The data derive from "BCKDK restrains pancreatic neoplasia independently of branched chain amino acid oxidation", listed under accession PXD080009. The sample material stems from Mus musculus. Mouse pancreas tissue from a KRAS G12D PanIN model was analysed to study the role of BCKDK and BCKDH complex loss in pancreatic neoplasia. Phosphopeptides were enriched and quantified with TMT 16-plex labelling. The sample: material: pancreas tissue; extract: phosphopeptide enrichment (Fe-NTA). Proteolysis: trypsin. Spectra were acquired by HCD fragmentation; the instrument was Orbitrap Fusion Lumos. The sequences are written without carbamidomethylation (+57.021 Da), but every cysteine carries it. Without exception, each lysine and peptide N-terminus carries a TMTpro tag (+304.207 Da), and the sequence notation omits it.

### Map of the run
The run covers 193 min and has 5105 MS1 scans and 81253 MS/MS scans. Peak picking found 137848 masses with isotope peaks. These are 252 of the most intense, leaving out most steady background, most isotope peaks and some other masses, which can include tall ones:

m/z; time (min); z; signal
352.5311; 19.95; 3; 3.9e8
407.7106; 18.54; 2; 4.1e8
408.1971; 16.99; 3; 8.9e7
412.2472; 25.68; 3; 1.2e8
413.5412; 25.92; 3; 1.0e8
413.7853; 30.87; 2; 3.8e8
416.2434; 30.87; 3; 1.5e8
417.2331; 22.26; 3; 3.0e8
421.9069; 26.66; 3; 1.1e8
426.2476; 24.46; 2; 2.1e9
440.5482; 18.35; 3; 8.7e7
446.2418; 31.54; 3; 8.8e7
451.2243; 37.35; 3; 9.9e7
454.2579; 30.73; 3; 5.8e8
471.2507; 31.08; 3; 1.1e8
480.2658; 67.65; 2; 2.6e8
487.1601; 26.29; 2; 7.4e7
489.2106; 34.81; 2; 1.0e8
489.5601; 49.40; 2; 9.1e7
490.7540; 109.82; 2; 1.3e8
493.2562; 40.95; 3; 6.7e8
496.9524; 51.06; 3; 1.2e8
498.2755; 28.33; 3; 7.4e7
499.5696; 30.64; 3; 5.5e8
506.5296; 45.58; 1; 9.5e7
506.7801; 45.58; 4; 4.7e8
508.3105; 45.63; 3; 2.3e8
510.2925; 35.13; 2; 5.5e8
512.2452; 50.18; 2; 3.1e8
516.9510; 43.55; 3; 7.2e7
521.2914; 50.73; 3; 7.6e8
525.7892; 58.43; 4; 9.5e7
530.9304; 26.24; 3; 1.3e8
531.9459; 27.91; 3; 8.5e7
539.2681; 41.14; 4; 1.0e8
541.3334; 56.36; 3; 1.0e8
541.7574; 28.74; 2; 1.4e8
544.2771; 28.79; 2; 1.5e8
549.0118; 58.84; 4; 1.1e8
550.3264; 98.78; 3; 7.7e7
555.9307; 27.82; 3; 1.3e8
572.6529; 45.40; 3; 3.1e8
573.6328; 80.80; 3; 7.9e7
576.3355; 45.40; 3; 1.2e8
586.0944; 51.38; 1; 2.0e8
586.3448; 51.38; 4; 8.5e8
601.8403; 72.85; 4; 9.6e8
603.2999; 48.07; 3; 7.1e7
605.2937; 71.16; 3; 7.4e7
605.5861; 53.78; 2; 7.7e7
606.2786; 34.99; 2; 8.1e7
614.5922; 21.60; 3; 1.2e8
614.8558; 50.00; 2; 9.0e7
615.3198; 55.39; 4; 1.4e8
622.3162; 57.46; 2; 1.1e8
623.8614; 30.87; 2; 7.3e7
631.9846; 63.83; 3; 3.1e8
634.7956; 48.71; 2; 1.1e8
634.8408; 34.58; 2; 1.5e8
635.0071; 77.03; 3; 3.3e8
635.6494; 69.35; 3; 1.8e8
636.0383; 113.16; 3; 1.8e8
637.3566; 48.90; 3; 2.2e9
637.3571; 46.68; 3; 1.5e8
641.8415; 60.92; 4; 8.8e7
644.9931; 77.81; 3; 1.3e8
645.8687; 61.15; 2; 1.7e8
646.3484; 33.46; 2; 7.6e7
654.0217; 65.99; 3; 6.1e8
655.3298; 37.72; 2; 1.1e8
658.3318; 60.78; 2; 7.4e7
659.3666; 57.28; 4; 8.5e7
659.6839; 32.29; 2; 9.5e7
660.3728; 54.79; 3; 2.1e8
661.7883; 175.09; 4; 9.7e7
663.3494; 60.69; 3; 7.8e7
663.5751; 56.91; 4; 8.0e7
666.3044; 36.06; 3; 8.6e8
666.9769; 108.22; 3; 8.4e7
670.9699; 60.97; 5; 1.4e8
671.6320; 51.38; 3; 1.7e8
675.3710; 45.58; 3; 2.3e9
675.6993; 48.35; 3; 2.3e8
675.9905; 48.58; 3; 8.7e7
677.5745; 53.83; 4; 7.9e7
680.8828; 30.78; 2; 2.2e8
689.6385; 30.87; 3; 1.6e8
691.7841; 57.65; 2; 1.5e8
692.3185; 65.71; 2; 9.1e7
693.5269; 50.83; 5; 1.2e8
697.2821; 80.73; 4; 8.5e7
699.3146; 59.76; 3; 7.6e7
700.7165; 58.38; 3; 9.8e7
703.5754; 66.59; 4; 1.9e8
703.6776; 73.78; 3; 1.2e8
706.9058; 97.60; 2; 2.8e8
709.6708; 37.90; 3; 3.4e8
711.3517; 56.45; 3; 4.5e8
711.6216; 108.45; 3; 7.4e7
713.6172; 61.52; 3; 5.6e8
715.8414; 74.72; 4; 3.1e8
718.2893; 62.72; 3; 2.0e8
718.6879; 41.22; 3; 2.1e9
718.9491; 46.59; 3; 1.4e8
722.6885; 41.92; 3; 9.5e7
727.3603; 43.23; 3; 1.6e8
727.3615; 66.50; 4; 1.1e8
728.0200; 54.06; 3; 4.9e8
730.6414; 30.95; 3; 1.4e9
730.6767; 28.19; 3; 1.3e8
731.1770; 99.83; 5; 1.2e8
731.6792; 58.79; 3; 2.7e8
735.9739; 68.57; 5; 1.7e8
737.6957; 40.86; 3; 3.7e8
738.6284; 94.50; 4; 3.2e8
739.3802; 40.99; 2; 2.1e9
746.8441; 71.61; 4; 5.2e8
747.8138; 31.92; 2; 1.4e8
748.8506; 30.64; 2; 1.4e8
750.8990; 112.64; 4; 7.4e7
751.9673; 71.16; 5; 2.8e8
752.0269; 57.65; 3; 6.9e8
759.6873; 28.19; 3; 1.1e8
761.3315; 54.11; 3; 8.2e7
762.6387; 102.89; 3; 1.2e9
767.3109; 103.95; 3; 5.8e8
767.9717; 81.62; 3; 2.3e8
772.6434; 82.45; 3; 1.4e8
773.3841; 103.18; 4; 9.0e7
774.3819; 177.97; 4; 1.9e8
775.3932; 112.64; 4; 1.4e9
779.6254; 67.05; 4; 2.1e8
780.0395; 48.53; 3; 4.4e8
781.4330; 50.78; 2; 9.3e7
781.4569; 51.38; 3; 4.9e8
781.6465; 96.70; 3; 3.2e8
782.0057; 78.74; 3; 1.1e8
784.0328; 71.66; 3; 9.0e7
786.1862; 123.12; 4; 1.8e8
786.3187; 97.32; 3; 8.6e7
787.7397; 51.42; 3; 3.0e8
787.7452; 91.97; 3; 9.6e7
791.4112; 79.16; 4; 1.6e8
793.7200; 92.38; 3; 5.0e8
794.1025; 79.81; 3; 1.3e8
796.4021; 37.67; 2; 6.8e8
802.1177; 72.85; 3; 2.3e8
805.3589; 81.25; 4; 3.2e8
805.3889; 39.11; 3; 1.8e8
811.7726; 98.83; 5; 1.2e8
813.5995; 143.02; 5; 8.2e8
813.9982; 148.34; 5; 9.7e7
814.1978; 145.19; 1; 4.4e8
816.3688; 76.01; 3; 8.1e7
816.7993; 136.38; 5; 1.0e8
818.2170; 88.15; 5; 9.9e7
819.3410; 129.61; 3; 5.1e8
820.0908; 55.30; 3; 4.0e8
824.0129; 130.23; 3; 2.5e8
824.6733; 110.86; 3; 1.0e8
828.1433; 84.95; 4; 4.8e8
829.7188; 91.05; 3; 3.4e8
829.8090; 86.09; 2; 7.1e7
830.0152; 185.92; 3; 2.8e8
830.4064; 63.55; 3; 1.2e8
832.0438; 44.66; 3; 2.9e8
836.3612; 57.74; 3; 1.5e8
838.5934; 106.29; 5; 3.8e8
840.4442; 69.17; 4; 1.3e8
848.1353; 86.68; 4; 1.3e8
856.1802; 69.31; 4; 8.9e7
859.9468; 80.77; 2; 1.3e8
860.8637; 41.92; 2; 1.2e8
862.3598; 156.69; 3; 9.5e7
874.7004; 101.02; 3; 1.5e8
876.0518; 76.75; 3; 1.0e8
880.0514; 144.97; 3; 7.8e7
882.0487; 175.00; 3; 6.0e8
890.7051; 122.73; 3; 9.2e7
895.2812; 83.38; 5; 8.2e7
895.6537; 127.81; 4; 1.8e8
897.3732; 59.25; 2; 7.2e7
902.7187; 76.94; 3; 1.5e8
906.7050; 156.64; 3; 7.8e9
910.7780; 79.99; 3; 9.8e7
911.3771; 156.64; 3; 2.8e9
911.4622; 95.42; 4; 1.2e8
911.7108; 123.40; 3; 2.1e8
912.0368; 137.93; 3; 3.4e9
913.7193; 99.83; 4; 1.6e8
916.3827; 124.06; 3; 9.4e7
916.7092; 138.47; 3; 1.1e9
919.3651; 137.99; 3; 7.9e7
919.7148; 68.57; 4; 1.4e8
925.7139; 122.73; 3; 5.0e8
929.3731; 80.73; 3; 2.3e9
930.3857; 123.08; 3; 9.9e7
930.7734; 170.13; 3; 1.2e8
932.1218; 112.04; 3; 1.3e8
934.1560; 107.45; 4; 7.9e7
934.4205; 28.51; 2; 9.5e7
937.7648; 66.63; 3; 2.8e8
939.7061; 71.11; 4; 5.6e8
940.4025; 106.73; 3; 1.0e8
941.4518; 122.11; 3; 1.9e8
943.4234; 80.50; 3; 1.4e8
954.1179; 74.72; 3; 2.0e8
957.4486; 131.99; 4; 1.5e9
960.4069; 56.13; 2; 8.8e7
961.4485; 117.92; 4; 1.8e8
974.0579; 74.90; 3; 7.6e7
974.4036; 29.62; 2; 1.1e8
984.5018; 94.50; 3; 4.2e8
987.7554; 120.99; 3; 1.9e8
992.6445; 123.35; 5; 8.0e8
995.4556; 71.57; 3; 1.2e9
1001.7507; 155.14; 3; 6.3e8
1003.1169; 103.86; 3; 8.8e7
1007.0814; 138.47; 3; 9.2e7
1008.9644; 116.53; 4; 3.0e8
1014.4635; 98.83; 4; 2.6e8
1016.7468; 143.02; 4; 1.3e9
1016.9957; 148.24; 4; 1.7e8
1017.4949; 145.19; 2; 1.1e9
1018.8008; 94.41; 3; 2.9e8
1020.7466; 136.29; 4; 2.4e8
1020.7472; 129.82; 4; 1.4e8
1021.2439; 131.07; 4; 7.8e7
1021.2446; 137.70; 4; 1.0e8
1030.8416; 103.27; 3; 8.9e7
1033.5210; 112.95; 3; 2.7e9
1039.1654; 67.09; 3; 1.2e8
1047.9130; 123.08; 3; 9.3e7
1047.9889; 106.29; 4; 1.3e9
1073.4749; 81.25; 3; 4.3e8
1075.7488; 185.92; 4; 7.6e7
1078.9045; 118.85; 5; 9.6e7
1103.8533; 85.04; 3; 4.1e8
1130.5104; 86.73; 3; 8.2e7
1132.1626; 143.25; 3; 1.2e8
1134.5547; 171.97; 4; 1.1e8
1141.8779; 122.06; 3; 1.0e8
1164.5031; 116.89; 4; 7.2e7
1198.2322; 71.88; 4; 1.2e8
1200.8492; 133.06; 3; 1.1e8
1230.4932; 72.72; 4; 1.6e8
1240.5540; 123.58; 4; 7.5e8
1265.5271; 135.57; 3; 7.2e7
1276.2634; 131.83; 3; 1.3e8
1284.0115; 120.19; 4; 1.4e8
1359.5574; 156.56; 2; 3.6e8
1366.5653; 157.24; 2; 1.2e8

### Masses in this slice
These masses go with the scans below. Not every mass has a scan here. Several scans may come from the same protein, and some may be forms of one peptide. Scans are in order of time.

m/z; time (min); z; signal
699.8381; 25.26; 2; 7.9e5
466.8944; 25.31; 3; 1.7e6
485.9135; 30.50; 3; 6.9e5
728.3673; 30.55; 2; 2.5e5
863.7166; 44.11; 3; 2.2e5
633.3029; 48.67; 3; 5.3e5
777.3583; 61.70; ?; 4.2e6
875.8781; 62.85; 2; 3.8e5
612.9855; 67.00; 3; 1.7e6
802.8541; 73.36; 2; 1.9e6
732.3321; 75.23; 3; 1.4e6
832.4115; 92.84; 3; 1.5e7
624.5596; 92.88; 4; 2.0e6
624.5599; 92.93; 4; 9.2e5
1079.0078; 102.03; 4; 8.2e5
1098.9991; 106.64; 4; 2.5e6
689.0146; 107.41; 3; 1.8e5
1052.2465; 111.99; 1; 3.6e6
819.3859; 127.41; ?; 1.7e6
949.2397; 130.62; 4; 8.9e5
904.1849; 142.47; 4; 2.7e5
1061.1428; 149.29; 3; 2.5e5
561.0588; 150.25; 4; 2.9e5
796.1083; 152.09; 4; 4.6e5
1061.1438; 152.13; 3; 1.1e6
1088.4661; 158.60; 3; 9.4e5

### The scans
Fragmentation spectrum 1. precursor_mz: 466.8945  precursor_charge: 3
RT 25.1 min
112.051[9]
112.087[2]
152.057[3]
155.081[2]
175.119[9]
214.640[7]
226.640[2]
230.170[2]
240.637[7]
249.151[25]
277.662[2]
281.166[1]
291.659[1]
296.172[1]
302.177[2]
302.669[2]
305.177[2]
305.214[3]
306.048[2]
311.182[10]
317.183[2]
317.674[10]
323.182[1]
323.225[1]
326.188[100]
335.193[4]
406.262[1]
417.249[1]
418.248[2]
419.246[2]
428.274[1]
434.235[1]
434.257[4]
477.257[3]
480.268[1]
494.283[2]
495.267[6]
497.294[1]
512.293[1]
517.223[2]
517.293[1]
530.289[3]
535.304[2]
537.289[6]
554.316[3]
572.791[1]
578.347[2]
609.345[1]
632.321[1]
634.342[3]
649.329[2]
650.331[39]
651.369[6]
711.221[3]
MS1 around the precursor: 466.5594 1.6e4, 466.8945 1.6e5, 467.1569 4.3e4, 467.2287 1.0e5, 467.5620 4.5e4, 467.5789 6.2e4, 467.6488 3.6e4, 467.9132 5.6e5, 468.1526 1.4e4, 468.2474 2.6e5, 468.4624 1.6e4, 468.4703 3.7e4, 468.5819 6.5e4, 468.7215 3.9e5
Ion assignments:
ion	m/z
y1 +R	175.119
y3 +PR	428.274
y3²⁺	214.640
b1 +E	434.257
b2 +T	535.304
b3 +D	650.331
y4-H3PO4	497.294
y4-H3PO4²⁺	249.151
y5-H3PO4	554.316
y5-H3PO4²⁺	277.662
y6-H3PO4	651.369
y6-H3PO4²⁺	326.188
b2-H2O	517.293
b3-H2O	632.321
a1	406.262
prec-H3PO4³⁺	434.235
internal-PG	155.081
imm. R-NH3	112.087
tag ion	305.214
Putative IDs:
* ETDPGS[Phospho]PRR (0.99)

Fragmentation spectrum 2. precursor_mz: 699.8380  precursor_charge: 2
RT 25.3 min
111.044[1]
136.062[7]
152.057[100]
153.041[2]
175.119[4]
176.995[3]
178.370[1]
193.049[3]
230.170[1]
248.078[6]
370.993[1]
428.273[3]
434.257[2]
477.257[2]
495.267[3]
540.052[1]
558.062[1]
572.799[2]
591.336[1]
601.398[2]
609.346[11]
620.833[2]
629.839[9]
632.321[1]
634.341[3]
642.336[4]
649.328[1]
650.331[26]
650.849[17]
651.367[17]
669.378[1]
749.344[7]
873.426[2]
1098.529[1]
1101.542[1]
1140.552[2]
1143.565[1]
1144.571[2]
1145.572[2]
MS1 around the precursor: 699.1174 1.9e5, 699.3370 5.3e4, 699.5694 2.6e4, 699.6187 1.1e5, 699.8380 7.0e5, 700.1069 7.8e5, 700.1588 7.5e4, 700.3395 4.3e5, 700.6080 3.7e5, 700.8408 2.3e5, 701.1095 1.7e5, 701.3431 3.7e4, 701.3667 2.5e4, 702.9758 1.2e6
The same neutral mass as scan 1, at another charge and at about the same time. The peaks in common include scan 1's b1, b3, y1 and y3.
Ion assignments:
ion	m/z
y1 +R	175.119
y3 +PR	428.273
y6 +PGS[Phospho]	749.344
b1 +E	434.257
b3 +TD	650.331
y6-H3PO4	651.367
b3-H2O	632.321
b6-H3PO4	873.426
prec-H3PO4²⁺	650.849
Putative IDs:
* ETDPGS[Phospho]PRR (0.95)

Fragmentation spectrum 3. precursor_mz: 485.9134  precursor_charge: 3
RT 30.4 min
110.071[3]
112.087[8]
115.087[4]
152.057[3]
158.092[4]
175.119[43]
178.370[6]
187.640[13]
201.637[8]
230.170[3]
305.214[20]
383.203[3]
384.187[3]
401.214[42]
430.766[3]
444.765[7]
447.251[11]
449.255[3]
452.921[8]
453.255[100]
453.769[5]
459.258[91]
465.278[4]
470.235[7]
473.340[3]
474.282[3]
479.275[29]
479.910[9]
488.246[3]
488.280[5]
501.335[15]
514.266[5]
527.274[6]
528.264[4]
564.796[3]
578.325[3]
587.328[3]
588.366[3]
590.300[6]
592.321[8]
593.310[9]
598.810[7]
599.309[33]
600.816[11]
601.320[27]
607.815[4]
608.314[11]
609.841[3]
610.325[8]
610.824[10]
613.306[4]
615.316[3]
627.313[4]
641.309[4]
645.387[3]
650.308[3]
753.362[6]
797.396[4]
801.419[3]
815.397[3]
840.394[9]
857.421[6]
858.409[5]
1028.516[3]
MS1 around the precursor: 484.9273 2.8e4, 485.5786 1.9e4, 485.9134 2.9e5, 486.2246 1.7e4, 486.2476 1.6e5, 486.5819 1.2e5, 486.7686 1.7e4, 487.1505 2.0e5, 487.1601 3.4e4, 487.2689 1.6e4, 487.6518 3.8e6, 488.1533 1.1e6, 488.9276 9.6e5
Ion assignments:
ion	m/z
y1 +R	175.119
y3 +PE	401.214
b2 +PV	501.335
b3 +S	588.366
b4 +G	645.387
b6²⁺ +SR	444.765
b7²⁺ +S[Phospho]	528.264
b9²⁺ +PE	641.309
y1-NH3	158.092
y3-H2O	383.203
y3-NH3	384.187
y4-H3PO4	470.235
y8-H3PO4	857.421
b7-H3PO4²⁺	479.275
b9-H3PO4²⁺	592.321
a2	473.340
prec-H3PO4³⁺	453.255
prec-H2O³⁺	479.910
imm. R-NH3	112.087
tag ion	305.214
Putative IDs:
* PVSGSRS[Phospho]PER (0.95)

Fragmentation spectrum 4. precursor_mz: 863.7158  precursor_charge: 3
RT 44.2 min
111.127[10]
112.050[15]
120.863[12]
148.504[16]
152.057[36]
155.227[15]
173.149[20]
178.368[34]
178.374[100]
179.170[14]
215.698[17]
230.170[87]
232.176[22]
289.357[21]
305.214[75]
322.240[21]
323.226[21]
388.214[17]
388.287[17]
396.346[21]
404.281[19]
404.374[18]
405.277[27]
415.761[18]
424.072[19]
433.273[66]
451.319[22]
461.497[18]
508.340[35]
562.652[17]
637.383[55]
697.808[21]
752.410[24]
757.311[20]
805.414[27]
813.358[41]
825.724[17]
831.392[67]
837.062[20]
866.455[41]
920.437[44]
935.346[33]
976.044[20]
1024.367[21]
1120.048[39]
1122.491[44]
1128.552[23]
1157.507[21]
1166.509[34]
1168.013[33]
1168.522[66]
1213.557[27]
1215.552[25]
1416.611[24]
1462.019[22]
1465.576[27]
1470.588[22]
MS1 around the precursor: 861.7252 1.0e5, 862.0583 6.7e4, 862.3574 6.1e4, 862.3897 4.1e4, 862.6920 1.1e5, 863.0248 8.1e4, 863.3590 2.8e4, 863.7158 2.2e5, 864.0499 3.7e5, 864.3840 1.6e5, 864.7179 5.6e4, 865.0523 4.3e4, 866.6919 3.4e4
Ion assignments:
ion	m/z
y1 +K	451.319
y2 +G	508.340
y3 +E	637.383
y4 +D	752.410
y5 +N	866.455
b1 +Q	433.273
b5	805.414
b6 +D	920.437
b8 +SD	1122.491
y8-H3PO4	1213.557
b12-H3PO4²⁺	813.358
a1	405.277
tag ion	305.214
Putative IDs:
* QNGSNDSDRYS[Phospho]DNDEGK (0.80)
* QNGSNDS[Phospho]DRYSDNDEGK (0.15)

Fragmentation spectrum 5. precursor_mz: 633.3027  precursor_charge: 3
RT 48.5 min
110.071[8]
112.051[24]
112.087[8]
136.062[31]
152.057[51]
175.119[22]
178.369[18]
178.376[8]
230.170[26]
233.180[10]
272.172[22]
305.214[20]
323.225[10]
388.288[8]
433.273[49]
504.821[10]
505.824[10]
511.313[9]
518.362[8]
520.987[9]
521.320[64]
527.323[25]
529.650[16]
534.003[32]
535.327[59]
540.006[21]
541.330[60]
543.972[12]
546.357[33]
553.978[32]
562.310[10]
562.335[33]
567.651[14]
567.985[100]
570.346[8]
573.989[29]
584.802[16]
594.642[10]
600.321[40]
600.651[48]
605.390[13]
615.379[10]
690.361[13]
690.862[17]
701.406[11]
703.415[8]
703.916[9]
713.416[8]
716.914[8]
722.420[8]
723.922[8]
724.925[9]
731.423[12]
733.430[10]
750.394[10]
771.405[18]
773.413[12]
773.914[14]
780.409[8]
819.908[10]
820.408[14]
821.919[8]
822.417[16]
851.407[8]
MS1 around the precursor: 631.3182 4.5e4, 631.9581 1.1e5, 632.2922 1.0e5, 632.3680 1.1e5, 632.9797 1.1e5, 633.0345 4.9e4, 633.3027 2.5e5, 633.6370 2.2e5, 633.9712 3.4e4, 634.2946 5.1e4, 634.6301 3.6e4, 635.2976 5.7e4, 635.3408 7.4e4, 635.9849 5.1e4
Ion assignments: no assignments
Putative IDs: unidentified

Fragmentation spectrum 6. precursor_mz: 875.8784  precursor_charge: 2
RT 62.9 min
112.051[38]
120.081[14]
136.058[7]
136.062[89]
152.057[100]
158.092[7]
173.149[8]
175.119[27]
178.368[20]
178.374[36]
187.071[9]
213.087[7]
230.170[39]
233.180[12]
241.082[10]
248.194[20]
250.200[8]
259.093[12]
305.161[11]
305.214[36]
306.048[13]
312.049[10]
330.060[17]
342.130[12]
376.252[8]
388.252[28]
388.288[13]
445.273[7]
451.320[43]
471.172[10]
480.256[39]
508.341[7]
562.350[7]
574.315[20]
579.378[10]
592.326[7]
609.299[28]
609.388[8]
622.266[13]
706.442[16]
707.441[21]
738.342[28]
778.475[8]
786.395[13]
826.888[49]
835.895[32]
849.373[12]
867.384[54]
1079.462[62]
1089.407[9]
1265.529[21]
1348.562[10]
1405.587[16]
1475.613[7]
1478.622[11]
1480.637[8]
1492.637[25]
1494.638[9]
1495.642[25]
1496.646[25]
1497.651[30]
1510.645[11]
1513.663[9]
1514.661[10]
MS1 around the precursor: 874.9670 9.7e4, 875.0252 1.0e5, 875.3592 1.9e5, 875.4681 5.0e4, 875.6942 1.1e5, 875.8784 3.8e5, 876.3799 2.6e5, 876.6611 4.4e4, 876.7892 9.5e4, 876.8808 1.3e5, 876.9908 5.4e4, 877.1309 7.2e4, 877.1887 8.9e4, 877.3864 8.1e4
Ion assignments:
ion	m/z
y1 +R	175.119
y4 +GTF	480.256
y5 +E	609.299
y6 +E	738.342
y7 +E	867.384
y9 +PD	1079.462
y11 +GE	1265.529
y1-NH3	158.092
y2-NH3	305.161
y7-H2O	849.373
b2-H3PO4	445.273
b3-H3PO4	574.315
b5-H3PO4	786.395
prec-H3PO4²⁺	826.888
internal-EPD	342.130
internal-EPDE	471.172
imm. F	120.081
tag ion	305.214
Putative IDs:
* T[Phospho]GEPDEEEGTFR (0.99)

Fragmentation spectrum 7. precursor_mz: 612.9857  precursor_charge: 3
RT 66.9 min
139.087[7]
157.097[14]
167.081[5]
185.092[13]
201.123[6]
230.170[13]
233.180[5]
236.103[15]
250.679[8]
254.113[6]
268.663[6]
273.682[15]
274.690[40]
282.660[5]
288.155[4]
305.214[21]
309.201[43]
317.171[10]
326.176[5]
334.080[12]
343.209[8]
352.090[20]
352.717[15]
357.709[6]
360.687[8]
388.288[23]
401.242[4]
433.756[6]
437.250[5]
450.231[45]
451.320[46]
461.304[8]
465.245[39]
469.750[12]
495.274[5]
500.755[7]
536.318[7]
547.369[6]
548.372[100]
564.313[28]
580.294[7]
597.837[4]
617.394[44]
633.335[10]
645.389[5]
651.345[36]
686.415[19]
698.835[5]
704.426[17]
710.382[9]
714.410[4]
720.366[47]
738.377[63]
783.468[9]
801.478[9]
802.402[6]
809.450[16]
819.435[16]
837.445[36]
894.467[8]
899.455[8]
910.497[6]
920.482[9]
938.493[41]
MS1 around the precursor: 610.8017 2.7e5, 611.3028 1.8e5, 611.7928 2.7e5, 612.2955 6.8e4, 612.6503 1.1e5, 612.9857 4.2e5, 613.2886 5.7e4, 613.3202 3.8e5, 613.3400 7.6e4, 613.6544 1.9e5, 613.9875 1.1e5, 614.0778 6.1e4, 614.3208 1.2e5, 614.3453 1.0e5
Ion assignments:
ion	m/z
y1 +K	451.320
y2 +P	548.372
y2²⁺	274.690
y4 +SS[Phospho]	802.402
y5 +P	899.455
y5²⁺	450.231
y6²⁺ +T	500.755
b1 +C	465.245
b2 +V	564.313
b3 +S	651.345
b4 +S	738.377
b5 +V	837.445
b6 +T	938.493
y3-H3PO4	617.394
y3-H3PO4²⁺	309.201
y4-H3PO4	704.426
y4-H3PO4²⁺	352.717
y5-H3PO4	801.478
y5-H3PO4²⁺	401.242
b3-H2O	633.335
b4-H2O	720.366
b5-H2O	819.435
b6-H2O	920.482
a1	437.250
a2	536.318
a4	710.382
a5	809.450
a6	910.497
internal-PS-CO	157.097
internal-PS-H2O	167.081
internal-PS	185.092
internal-VT	201.123
internal-SVT	288.155
internal-PSS[Phospho]-H2O	334.080
internal-PSS[Phospho]	352.090
tag ion	305.214
Putative IDs:
* CVSSVTPSS[Phospho]PK (0.98)

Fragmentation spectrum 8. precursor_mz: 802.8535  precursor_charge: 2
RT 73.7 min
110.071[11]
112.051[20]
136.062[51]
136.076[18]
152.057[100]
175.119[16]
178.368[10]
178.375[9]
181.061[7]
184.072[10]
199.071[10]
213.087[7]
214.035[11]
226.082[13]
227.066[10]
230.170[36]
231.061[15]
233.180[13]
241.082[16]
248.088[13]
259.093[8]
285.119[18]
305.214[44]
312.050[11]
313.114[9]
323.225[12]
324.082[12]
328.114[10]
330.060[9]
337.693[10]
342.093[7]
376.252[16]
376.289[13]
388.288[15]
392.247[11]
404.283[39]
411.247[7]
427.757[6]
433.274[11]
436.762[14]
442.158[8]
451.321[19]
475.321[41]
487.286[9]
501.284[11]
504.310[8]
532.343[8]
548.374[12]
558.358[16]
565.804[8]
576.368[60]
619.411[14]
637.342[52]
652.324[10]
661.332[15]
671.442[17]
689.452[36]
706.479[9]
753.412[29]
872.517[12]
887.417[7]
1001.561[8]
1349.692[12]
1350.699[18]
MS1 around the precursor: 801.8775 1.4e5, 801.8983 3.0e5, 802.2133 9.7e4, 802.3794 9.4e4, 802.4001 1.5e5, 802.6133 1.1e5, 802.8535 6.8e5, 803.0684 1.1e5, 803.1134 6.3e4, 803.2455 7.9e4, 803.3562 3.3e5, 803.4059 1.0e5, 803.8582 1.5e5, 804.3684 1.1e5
Ion assignments:
ion	m/z
y2 +ND	248.088
b1 +V	404.283
b2 +A	475.321
b3 +T	576.368
b4 +L	689.452
y2-NH3	231.061
b3-H2O	558.358
b4-H2O	671.442
b6-H3PO4	872.517
b7-H3PO4	1001.561
a1	376.289
a3	548.374
tag ion	305.214
Putative IDs:
* VATLNS[Phospho]EEEND (0.99)

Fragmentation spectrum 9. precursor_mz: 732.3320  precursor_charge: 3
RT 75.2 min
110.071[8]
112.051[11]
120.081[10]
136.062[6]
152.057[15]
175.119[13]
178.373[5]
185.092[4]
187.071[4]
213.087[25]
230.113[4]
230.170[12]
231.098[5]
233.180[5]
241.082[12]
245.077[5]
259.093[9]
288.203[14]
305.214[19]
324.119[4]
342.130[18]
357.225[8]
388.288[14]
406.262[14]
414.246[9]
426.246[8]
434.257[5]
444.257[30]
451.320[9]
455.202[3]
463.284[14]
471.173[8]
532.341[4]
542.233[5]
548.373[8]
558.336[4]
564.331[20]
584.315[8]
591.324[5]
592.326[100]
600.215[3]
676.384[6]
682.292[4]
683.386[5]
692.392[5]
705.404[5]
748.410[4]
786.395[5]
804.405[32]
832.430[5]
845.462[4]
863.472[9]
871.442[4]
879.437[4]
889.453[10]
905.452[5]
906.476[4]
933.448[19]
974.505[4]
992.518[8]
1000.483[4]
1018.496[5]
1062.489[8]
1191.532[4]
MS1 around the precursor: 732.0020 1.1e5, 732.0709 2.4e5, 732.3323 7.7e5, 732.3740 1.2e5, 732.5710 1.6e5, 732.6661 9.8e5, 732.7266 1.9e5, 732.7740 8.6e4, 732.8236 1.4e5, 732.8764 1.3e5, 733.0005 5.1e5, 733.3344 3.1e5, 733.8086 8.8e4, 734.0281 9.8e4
Ion assignments:
ion	m/z
y1 +R	175.119
y2 +I	288.203
y3 +S[Phospho]	455.202
y4 +S	542.233
b1 +T	406.262
b2 +G	463.284
b3 +E	592.326
b5 +PD	804.405
b6 +E	933.448
b7 +E	1062.489
b8 +E	1191.532
y3-H3PO4	357.225
y4-H3PO4	444.257
b5-H2O	786.395
a3	564.331
a6	905.452
internal-PD-CO	185.092
internal-GE	187.071
internal-PD	213.087
internal-EE-CO	231.098
internal-EE-H2O	241.082
internal-DE	245.077
internal-EE	259.093
internal-EPD-H2O	324.119
internal-EPD	342.130
internal-EPDE	471.173
internal-PDEEE	600.215
imm. F	120.081
tag ion	305.214
Putative IDs:
* TGEPDEEEGTFRSS[Phospho]IR as its M+1 isotope (0.85)

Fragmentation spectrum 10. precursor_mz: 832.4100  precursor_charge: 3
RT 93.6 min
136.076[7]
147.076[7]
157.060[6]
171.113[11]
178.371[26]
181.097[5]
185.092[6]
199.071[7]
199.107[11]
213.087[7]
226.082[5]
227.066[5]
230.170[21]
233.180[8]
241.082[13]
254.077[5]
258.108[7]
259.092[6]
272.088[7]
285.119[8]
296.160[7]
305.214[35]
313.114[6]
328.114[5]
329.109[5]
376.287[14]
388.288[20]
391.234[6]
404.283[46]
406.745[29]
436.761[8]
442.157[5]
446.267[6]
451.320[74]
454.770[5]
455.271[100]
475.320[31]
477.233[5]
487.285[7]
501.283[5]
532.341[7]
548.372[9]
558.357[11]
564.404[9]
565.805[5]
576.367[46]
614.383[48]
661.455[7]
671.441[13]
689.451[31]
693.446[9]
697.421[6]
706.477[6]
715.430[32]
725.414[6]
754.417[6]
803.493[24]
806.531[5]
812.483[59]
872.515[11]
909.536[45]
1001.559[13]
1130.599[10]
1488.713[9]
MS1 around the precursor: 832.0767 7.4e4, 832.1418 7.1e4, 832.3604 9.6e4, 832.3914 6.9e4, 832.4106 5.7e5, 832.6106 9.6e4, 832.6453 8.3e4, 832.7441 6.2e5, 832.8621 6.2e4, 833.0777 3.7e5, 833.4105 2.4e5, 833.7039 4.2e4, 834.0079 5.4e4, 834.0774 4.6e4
Compared with scan 8, the neutral mass is about 890.52 Da heavier. Shared peaks include that scan's b1, b2, b3 and b4.
Ion assignments:
ion	m/z
y1 +K	451.320
y2 +Y	614.383
y3 +T	715.430
y4 +P	812.483
y4²⁺	406.745
y5 +P	909.536
y5²⁺	455.271
b1 +V	404.283
b2 +A	475.320
b3 +T	576.367
b4 +L	689.451
b5 +N	803.493
y3-H2O	697.421
y5-H2O²⁺	446.267
b3-H2O	558.357
b4-H2O	671.441
b6-H3PO4	872.515
b7-H3PO4	1001.559
b8-H3PO4	1130.599
b11-H3PO4	1488.713
a1	376.287
a3	548.372
a4	661.455
internal-PT-CO	171.113
internal-PT-H2O	181.097
internal-DP-CO	185.092
internal-PT	199.107
internal-DP	213.087
internal-EE-H2O	241.082
internal-EE	259.092
internal-PPT	296.160
imm. Y	136.076
tag ion	305.214
Putative IDs:
* VATLNS[Phospho]EEENDPPTYK (0.99)

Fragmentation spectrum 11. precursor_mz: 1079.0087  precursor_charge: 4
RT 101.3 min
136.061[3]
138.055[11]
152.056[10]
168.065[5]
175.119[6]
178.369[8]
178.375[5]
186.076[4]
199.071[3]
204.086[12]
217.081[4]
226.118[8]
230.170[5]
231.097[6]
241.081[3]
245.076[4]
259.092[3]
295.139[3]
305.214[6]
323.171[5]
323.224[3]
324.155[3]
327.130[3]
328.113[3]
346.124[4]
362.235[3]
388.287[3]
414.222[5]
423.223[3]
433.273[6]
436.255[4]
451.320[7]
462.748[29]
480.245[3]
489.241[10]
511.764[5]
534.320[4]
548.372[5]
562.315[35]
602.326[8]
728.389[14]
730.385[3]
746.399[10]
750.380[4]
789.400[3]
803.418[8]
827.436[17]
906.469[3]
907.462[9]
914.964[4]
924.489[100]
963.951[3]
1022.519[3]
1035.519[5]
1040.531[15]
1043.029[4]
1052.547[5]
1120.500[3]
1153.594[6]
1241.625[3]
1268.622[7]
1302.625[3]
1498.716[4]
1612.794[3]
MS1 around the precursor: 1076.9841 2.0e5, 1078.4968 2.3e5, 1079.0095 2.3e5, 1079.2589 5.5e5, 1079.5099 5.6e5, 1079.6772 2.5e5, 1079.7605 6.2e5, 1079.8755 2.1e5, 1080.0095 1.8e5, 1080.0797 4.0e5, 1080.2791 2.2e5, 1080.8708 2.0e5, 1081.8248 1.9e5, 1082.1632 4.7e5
Ion assignments:
ion	m/z
y1 +R	175.119
y4 +GQE	489.241
y5 +L	602.326
y6 +Q	730.385
y7 +P	827.436
y7²⁺	414.222
y8 +P	924.489
y8²⁺	462.748
y9 +Q	1052.547
y10 +T	1153.594
y11 +D	1268.622
y13 +TE	1498.716
b1 +G	362.235
b2 +A	433.273
b3 +E	562.315
b5 +PS	746.399
y8-NH3	907.462
y9-NH3	1035.519
b5-H2O	728.389
b9-H3PO4	1040.531
b9-H2O	1120.500
b14-H3PO4²⁺	803.418
b17-H3PO4²⁺	963.951
b24-H3PO4²⁺	1302.625
a3	534.320
internal-DT-H2O	199.071
internal-DT	217.081
internal-PQ	226.118
internal-TE	231.097
internal-ED	245.076
internal-PQP	323.171
internal-PPE	324.155
internal-TED-H2O	328.113
internal-TED	346.124
internal-PPEV	423.223
internal-PPQL	436.255
tag ion	305.214
Putative IDs:
* GAEPSPGGT[Phospho]PQPSRPGS[Phospho]PTGPPEVITEDTQPPQLGQER (0.55)
* GAEPS[Phospho]PGGTPQPSRPGS[Phospho]PTGPPEVITEDTQPPQLGQER (0.25)

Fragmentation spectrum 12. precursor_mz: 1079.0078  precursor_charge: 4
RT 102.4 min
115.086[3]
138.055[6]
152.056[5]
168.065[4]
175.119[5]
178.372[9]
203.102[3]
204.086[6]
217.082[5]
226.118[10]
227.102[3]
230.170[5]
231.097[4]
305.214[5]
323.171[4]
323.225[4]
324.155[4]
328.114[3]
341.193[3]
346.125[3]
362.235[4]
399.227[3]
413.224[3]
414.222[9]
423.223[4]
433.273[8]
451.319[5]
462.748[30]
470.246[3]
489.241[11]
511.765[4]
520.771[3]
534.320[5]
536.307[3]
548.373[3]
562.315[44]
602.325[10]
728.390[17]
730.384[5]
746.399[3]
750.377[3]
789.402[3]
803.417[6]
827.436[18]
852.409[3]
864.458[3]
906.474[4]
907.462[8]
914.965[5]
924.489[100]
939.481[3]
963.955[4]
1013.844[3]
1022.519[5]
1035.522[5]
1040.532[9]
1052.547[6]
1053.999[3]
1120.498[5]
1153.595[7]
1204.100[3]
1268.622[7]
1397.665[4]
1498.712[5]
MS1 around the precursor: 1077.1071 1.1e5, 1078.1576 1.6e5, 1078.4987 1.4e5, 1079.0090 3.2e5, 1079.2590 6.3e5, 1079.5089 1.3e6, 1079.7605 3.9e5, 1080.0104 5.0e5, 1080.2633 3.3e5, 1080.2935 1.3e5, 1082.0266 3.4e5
Ion assignments:
ion	m/z
y1 +R	175.119
y4 +GQE	489.241
y5 +L	602.325
y6 +Q	730.384
y7 +P	827.436
y7²⁺	414.222
y8 +P	924.489
y8²⁺	462.748
y9 +Q	1052.547
y10 +T	1153.595
y11 +D	1268.622
y12 +E	1397.665
y13 +T	1498.712
b1 +G	362.235
b2 +A	433.273
b3 +E	562.315
b14²⁺	852.409
y8-H2O	906.474
y8-NH3	907.462
y9-NH3	1035.522
b5-H3PO4	728.390
b8-H3PO4	939.481
b9-H3PO4	1040.532
b9-H2O	1120.498
b14-H3PO4²⁺	803.417
b17-H3PO4²⁺	963.955
a3	534.320
internal-TE-CO	203.102
internal-DT	217.082
internal-PQ	226.118
internal-EP	227.102
internal-TE	231.097
internal-PQP	323.171
internal-PPE	324.155
internal-TED-H2O	328.114
internal-PSR	341.193
internal-TED	346.125
internal-PPEV	423.223
internal-PPEVI	536.307
tag ion	305.214
Putative IDs:
* GAEPS[Phospho]PGGTPQPSRPGS[Phospho]PTGPPEVITEDTQPPQLGQER (0.95)

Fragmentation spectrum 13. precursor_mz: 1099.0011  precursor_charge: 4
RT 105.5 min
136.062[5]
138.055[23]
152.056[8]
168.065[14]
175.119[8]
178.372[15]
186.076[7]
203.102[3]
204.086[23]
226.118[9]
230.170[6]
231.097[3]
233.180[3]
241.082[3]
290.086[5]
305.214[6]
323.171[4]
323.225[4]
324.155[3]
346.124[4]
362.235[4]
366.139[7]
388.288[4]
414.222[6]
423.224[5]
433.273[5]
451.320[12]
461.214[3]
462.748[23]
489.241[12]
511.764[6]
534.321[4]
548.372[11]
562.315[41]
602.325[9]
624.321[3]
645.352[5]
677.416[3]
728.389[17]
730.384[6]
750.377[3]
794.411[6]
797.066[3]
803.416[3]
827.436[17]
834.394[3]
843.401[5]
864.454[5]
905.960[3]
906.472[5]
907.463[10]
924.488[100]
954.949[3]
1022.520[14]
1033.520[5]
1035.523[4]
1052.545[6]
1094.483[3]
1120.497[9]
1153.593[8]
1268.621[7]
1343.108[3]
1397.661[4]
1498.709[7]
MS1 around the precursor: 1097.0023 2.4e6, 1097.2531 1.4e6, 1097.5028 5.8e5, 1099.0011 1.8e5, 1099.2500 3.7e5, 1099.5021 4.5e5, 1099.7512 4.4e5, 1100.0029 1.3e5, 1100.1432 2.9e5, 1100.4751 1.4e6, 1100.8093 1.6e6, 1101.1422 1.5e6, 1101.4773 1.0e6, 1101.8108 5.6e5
Compared with scan 12, the neutral mass is about 79.97 Da heavier. Shared peaks include that scan's y7²⁺, y8, y8²⁺, y9, y10, y11, y12 and y13.
Ion assignments:
ion	m/z
y1 +R	175.119
y4 +GQE	489.241
y5 +L	602.325
y6 +Q	730.384
y7 +P	827.436
y7²⁺	414.222
y8 +P	924.488
y8²⁺	462.748
y9 +Q	1052.545
y10 +T	1153.593
y11 +D	1268.621
y12 +E	1397.661
y13 +T	1498.709
b1 +G	362.235
b2 +A	433.273
b3 +E	562.315
y8-H2O	906.472
y8-NH3	907.463
y9-NH3	1035.523
b5-H3PO4	728.389
b9-H3PO4	1120.497
b14-H3PO4²⁺	843.401
a3	534.321
internal-TE-CO	203.102
internal-PQ	226.118
internal-TE	231.097
internal-PQP	323.171
internal-PPE	324.155
internal-TED	346.124
internal-PPEV	423.224
tag ion	305.214
Putative IDs:
* GAEPS[Phospho]PGGT[Phospho]PQPSRPGS[Phospho]PTGPPEVITEDTQPPQLGQER (0.70)
* GAEPS[Phospho]PGGT[Phospho]PQPSRPGSPT[Phospho]GPPEVITEDTQPPQLGQER (0.05)
* GAEPS[Phospho]PGGTPQPS[Phospho]RPGS[Phospho]PTGPPEVITEDTQPPQLGQER (0.05)

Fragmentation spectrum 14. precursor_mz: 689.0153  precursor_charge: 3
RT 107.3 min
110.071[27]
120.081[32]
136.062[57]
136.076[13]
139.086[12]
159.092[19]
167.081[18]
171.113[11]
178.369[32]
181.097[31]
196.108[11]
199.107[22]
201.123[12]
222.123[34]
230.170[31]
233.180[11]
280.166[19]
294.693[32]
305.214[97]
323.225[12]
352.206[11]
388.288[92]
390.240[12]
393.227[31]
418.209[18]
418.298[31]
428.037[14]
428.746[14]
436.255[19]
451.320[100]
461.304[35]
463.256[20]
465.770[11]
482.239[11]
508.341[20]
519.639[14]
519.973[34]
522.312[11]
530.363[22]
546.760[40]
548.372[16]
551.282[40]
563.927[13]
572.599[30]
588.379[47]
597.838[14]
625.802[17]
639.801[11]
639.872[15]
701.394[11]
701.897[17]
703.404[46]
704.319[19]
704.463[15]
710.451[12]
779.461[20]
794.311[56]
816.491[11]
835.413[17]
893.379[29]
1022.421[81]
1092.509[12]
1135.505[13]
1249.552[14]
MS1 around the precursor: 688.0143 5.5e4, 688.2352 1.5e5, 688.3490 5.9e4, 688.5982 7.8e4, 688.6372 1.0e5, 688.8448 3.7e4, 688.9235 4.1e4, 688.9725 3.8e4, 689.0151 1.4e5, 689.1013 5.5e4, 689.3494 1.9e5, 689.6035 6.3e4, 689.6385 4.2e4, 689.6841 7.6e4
Ion assignments:
ion	m/z
y1 +K	451.320
y2 +H	588.379
y2²⁺	294.693
y3 +D	703.404
y3²⁺	352.206
y4 +I	816.491
y5²⁺ +N	465.770
y6²⁺ +I	522.312
b1 +M	436.255
b2 +D	551.282
b3 +Y[Phospho]	794.311
b4 +V	893.379
b5 +E	1022.421
b6 +I	1135.505
b7 +N	1249.552
imm. H	110.071
imm. Y	136.076
tag ion	305.214
Putative IDs:
* MDY[Phospho]VEINIDHK (0.99)

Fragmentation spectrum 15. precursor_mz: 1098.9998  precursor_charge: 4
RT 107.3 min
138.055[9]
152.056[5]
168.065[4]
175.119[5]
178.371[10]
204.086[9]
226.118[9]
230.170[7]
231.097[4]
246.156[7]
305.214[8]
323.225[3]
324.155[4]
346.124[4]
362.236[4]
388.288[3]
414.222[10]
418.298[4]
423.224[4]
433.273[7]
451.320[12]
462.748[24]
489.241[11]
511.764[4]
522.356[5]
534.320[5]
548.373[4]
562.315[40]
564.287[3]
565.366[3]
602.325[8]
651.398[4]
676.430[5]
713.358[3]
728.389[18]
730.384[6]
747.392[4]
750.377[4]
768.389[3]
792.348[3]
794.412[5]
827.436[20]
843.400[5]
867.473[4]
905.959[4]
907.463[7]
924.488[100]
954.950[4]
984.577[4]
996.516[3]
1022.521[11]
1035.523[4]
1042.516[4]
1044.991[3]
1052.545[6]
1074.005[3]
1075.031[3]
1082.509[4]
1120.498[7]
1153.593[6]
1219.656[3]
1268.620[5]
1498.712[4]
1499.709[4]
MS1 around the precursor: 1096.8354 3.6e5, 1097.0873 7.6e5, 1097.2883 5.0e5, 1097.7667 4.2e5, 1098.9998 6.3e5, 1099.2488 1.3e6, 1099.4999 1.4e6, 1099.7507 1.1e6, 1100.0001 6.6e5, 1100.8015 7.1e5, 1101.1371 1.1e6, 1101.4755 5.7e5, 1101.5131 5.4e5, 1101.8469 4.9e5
Compared with scan 12, the neutral mass is about 79.97 Da heavier. The peaks in common include that scan's y7, y7²⁺, y8, y8²⁺, y9, y10, y11 and y13.
Ion assignments:
ion	m/z
y1 +R	175.119
y4 +GQE	489.241
y5 +L	602.325
y6 +Q	730.384
y7 +P	827.436
y7²⁺	414.222
y8 +P	924.488
y8²⁺	462.748
y9 +Q	1052.545
y10 +T	1153.593
y11 +D	1268.620
y13 +TE	1498.712
b1 +G	362.236
b2 +A	433.273
b3 +E	562.315
y6-NH3	713.358
y8-NH3	907.463
y9-NH3	1035.523
b5-H3PO4	728.389
b9-H3PO4	1120.498
b14-H3PO4²⁺	843.400
a3	534.320
internal-PQ	226.118
internal-TE	231.097
internal-PPE	324.155
internal-TED	346.124
internal-PPEV	423.224
tag ion	305.214
y13 13C	1499.709
Putative IDs:
* GAEPS[Phospho]PGGT[Phospho]PQPSRPGS[Phospho]PTGPPEVITEDTQPPQLGQER (0.70)
* GAEPS[Phospho]PGGT[Phospho]PQPSRPGSPT[Phospho]GPPEVITEDTQPPQLGQER (0.05)
* GAEPS[Phospho]PGGTPQPS[Phospho]RPGS[Phospho]PTGPPEVITEDTQPPQLGQER (0.05)

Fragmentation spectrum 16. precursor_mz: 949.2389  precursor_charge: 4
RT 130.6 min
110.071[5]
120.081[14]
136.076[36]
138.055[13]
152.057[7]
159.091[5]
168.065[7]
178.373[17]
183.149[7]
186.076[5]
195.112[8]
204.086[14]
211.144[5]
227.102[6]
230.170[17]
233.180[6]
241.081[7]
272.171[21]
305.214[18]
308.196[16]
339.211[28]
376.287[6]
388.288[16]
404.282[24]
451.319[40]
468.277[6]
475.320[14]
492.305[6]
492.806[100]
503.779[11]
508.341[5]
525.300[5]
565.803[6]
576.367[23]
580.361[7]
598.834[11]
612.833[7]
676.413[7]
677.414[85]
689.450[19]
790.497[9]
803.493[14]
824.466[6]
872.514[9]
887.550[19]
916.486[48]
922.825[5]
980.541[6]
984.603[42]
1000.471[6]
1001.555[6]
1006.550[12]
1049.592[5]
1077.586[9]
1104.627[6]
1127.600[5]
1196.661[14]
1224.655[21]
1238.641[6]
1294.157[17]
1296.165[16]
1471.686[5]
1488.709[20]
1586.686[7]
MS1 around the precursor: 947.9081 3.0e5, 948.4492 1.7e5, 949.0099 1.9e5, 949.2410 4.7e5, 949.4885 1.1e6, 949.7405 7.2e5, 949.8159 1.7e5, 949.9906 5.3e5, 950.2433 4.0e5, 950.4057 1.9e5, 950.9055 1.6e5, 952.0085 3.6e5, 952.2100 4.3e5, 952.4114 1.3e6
Against scan 10, the neutral mass is about 1298.72 Da heavier. The peaks in common include that scan's b1, b2, b3, b4, b5 and y1. Shifted by that mass, divided by the ion's charge: scan 10's y5²⁺ to 1104.627 (y14²⁺ here).
Ion assignments:
ion	m/z
y1 +K	451.319
y2 +E	580.361
y3 +P	677.414
y3²⁺	339.211
y4 +L	790.497
y5 +P	887.550
y6 +P	984.603
y6²⁺	492.806
y14²⁺	1104.627
b1 +V	404.282
b2 +A	475.320
b3 +T	576.367
b4 +L	689.450
b5 +N	803.493
b11	1586.686
b6-H3PO4	872.514
b7-H3PO4	1001.555
b11-H3PO4	1488.709
a1	376.287
internal-PL-CO	183.149
internal-PP	195.112
internal-PL	211.144
internal-PE	227.102
internal-PPL	308.196
internal-PTYKDA	980.541
internal-PPTYKD	1006.550
imm. F	120.081
imm. Y	136.076
tag ion	305.214
Putative IDs:
* VATLNS[Phospho]EEENDPPTYKDAFPPLPEK (0.99)

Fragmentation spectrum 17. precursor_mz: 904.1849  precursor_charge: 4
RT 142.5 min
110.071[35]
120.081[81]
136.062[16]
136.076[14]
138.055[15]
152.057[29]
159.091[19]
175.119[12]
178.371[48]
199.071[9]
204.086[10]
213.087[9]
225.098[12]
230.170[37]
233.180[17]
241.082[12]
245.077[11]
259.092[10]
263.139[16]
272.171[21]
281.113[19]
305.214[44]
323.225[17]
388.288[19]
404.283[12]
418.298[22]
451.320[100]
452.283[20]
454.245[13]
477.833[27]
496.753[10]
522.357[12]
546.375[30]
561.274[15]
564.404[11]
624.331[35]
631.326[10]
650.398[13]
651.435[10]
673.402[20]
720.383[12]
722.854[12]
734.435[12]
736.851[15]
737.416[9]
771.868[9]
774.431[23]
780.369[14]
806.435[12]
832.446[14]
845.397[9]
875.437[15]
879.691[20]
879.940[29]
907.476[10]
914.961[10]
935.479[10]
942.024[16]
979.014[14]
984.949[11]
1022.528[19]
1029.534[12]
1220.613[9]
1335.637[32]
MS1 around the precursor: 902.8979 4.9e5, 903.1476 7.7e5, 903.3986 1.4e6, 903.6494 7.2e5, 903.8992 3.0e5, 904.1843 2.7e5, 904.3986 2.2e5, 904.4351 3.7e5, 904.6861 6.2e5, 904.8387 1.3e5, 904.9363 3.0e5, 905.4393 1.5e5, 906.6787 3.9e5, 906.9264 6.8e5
Ion assignments:
ion	m/z
y1 +K	451.320
y3²⁺ +AK	477.833
y6²⁺ +FED	673.402
y8²⁺ +SD	774.431
y11²⁺ +FFD	979.014
y12²⁺ +S	1022.528
b1 +F	452.283
b3 +GD	624.331
b4 +I	737.416
b5-H3PO4	806.435
b6-H3PO4	935.479
b9-H3PO4	1220.613
b10-H3PO4	1335.637
b11-H3PO4²⁺	736.851
b12-H3PO4²⁺	780.369
b15-H3PO4²⁺	984.949
prec-H3PO4⁴⁺	879.691
internal-HS	225.098
internal-ED	245.077
imm. H	110.071
imm. F	120.081
tag ion	305.214
prec-H3PO4⁴⁺ 13C	879.940
Putative IDs:
* FGDIS[Phospho]EGEVDHSFFDSDFEDAKK (0.99)

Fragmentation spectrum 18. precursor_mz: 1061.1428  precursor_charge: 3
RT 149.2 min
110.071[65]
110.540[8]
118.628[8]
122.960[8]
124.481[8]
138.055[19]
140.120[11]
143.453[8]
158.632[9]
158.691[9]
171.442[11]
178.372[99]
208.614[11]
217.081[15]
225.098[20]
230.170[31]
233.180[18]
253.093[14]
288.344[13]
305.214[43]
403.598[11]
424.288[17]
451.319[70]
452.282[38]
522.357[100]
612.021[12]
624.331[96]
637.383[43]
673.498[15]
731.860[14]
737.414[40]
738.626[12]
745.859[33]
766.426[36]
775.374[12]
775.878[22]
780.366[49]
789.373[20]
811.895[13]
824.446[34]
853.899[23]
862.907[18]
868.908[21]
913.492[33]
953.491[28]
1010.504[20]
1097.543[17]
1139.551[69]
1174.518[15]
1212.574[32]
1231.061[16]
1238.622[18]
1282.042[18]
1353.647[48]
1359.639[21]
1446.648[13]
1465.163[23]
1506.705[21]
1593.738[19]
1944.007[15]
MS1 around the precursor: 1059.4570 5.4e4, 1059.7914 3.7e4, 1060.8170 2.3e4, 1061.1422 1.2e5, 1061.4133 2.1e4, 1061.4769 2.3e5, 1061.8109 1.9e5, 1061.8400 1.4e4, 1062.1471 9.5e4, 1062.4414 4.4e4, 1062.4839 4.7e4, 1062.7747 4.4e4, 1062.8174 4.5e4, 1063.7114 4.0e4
Against scan 17, the neutral mass is about 432.30 Da lighter. Shared peaks include scan 17's b1, b3, b4 and y1.
Ion assignments:
ion	m/z
y1 +K	451.319
y2 +A	522.357
y3 +D	637.383
y4 +E	766.426
y5 +F	913.492
b1 +F	452.282
b3 +GD	624.331
b4 +I	737.414
b5 +S	824.446
b6 +E	953.491
b7 +G	1010.504
b8 +E	1139.551
b9 +V	1238.622
b10 +D	1353.647
b11²⁺ +H	745.859
b12²⁺ +S	789.373
b13²⁺ +F	862.907
y7-H3PO4	1097.543
y8-H3PO4	1212.574
y9-H3PO4	1359.639
y10-H3PO4	1506.705
y11-H3PO4	1593.738
b12-H2O²⁺	780.366
b13-H2O²⁺	853.899
a1	424.288
internal-SE	217.081
internal-HS	225.098
internal-DH	253.093
imm. H	110.071
tag ion	305.214
Putative IDs:
* FGDISEGEVDHSFFDS[Phospho]DFEDAK (0.99)

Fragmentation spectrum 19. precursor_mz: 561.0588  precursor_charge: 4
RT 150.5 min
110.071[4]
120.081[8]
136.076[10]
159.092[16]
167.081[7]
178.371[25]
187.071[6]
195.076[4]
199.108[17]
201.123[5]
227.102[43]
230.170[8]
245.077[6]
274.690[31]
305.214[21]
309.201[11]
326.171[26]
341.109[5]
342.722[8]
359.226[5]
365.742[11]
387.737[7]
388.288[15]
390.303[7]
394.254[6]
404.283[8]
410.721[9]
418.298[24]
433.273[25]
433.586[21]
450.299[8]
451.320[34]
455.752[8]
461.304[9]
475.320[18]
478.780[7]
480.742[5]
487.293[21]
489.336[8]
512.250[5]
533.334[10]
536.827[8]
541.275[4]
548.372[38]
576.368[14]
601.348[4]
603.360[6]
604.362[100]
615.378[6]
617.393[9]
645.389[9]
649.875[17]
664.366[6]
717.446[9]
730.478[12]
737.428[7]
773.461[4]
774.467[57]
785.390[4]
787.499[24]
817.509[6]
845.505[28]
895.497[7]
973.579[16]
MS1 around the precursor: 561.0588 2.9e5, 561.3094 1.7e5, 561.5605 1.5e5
Ion assignments:
ion	m/z
y1 +K	451.320
y2 +P	548.372
y2²⁺	274.690
b1 +I	418.298
b2 +G	475.320
b3 +E	604.362
b4 +L	717.446
b5 +G	774.467
b6 +A	845.505
y3-H3PO4	617.393
y3-H3PO4²⁺	309.201
y4-H3PO4	730.478
y4-H3PO4²⁺	365.742
y5-H3PO4	787.499
y5-H3PO4²⁺	394.254
y6-H3PO4	973.579
y6-H3PO4²⁺	487.293
y7-H3PO4²⁺	536.827
y8-H3PO4²⁺	601.348
y9-H3PO4²⁺	649.875
a1	390.303
a3	576.368
a6	817.509
internal-GE	187.071
internal-PE-CO	199.108
internal-PE	227.102
internal-PEV	326.171
internal-PEVW	512.250
imm. W	159.092
tag ion	305.214
Putative IDs:
* IGELGAPEVWGLS[Phospho]PK (0.99)

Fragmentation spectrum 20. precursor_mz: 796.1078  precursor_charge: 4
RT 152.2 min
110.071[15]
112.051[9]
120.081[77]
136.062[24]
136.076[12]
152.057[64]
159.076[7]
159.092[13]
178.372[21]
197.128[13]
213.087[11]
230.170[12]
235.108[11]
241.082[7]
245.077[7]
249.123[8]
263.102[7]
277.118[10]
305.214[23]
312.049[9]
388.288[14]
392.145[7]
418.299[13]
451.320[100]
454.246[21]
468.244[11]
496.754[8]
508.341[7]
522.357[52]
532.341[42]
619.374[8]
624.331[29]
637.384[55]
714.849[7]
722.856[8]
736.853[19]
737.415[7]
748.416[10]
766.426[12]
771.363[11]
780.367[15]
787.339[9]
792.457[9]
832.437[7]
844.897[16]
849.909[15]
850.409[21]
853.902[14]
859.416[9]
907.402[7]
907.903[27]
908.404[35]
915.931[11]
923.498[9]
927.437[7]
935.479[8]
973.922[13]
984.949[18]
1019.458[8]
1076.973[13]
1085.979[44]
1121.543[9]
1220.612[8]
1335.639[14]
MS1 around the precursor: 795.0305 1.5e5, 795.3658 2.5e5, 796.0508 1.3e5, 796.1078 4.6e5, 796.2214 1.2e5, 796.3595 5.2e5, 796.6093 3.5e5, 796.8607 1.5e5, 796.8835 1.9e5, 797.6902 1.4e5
The same neutral mass as scan 18, at another charge, but 3 min later. A modification may sit on another residue here, which would move the fragments between the two sites. The peaks in common include that scan's b3, b4, y1, y2, y3 and y4.
Ion assignments:
ion	m/z
y1 +K	451.320
y2 +A	522.357
y3 +D	637.384
y4 +E	766.426
b3 +FGD	624.331
b4 +I	737.415
y3-H2O	619.374
y4-H2O	748.416
b6-H3PO4	935.479
b8-H3PO4	1121.543
b9-H3PO4	1220.612
b10-H3PO4	1335.639
b11-H3PO4²⁺	736.853
b12-H3PO4²⁺	780.367
b13-H3PO4²⁺	853.902
b14-H3PO4²⁺	927.437
b15-H3PO4²⁺	984.949
b17-H3PO4²⁺	1085.979
internal-SF	235.108
internal-ED	245.077
internal-FE-CO	249.123
internal-FD	263.102
internal-FE	277.118
internal-DFE	392.145
imm. H	110.071
imm. F	120.081
tag ion	305.214
Putative IDs:
* FGDIS[Phospho]EGEVDHSFFDSDFEDAK (0.99)

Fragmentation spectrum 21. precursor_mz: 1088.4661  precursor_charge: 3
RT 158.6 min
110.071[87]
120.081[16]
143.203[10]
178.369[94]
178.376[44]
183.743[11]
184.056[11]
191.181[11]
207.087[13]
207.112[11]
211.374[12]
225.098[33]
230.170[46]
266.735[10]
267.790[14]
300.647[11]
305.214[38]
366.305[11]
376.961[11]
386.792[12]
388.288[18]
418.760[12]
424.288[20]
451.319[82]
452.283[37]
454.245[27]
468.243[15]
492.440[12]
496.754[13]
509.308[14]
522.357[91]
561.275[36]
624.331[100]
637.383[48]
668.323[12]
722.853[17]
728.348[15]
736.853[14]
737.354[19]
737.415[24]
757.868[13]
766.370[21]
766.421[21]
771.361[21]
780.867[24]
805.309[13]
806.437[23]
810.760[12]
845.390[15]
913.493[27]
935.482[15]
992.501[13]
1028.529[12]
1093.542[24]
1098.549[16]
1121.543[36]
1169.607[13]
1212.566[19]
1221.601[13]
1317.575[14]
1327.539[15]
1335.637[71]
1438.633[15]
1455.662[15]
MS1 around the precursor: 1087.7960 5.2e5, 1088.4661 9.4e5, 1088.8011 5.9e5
Ion assignments:
ion	m/z
y1 +K	451.319
y2 +A	522.357
y3 +D	637.383
y4 +E	766.421
y5 +F	913.493
y6 +D	1028.529
b1 +F	452.283
b2 +G	509.308
b3 +D	624.331
b4 +I	737.415
y8-H3PO4	1212.566
b5-H3PO4	806.437
b6-H3PO4	935.482
b7-H3PO4	992.501
b8-H3PO4	1121.543
b10-H3PO4	1335.637
b11-H3PO4²⁺	736.853
a1	424.288
internal-HS-H2O	207.087
internal-HS	225.098
imm. H	110.071
imm. F	120.081
tag ion	305.214
b11-H3PO4²⁺ 13C	737.354
Putative IDs:
* FGDIS[Phospho]EGEVDHSFFDS[Phospho]DFEDAK as its M+2 isotope (0.90)
* FGDIS[Phospho]EGEVDHS[Phospho]FFDSDFEDAK as its M+2 isotope (0.05)

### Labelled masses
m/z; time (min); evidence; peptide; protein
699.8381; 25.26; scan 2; ETDPGS[Phospho]PRR; Hdlbp
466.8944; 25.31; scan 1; ETDPGS[Phospho]PRR; Hdlbp
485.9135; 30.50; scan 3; PVSGSRS[Phospho]PER; Nkap
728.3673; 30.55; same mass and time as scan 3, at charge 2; PVSGSRS[Phospho]PER; Nkap
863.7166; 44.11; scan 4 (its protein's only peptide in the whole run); QNGSNDSDRYS[Phospho]DNDEGK (site uncertain); Tmpo (rests on one peptide)
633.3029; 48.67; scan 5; not assigned; -
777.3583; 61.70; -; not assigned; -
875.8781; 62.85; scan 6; T[Phospho]GEPDEEEGTFR; Fxyd1
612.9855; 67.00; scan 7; CVSSVTPSS[Phospho]PK; Cfap97
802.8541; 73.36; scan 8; VATLNS[Phospho]EEEND; Hdlbp
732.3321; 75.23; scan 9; TGEPDEEEGTFRSS[Phospho]IR as its M+1 isotope; Fxyd1
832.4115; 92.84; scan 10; VATLNS[Phospho]EEENDPPTYK; Hdlbp
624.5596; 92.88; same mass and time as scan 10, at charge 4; VATLNS[Phospho]EEENDPPTYK; Hdlbp
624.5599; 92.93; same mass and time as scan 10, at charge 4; VATLNS[Phospho]EEENDPPTYK; Hdlbp
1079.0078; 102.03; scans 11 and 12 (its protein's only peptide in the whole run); GAEPS[Phospho]PGGTPQPSRPGS[Phospho]PTGPPEVITEDTQPPQLGQER; Bcl7c (rests on one peptide)
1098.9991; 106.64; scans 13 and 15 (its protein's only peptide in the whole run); GAEPS[Phospho]PGGT[Phospho]PQPSRPGS[Phospho]PTGPPEVITEDTQPPQLGQER (site uncertain); Bcl7c (rests on one peptide)
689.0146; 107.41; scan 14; MDY[Phospho]VEINIDHK; Hdlbp
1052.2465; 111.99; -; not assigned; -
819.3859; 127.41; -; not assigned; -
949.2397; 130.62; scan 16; VATLNS[Phospho]EEENDPPTYKDAFPPLPEK; Hdlbp
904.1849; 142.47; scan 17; FGDIS[Phospho]EGEVDHSFFDSDFEDAKK; Cfap97
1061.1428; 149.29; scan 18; FGDISEGEVDHSFFDS[Phospho]DFEDAK; Cfap97
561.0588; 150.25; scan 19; IGELGAPEVWGLS[Phospho]PK; Nkap (or a close relative)
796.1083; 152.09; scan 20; FGDIS[Phospho]EGEVDHSFFDSDFEDAK; Cfap97
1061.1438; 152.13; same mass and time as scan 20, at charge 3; FGDIS[Phospho]EGEVDHSFFDSDFEDAK; Cfap97
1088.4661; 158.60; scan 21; FGDIS[Phospho]EGEVDHSFFDS[Phospho]DFEDAK as its M+2 isotope (site uncertain); Cfap97

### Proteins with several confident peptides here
- Scans 1, 2, 8, 10, 14 and 16: 5 peptides of Vigilin (Hdlbp, Q8VDJ3). These scans cover residues 26-50, 435-445 and 939-947 of its 1268 residues.
- Scans 3 and 19: 2 peptides of NF-kappa-B-activating protein (Nkap, Q9D0F4). These scans cover residues 3-12 and 135-149 of its 415 residues. 1 of the peptides could also come from a close relative.
- Scans 6 and 9: 2 peptides of Phospholemman (Fxyd1, Q9Z239). These scans cover residues 70-85 of its 92 residues.
- Scans 7, 17, 18, 20 and 21: 3 peptides of Cilia- and flagella-associated protein 97 (Cfap97, Q6ZPR1). These scans cover residues 4-26 and 222-232 of its 541 residues.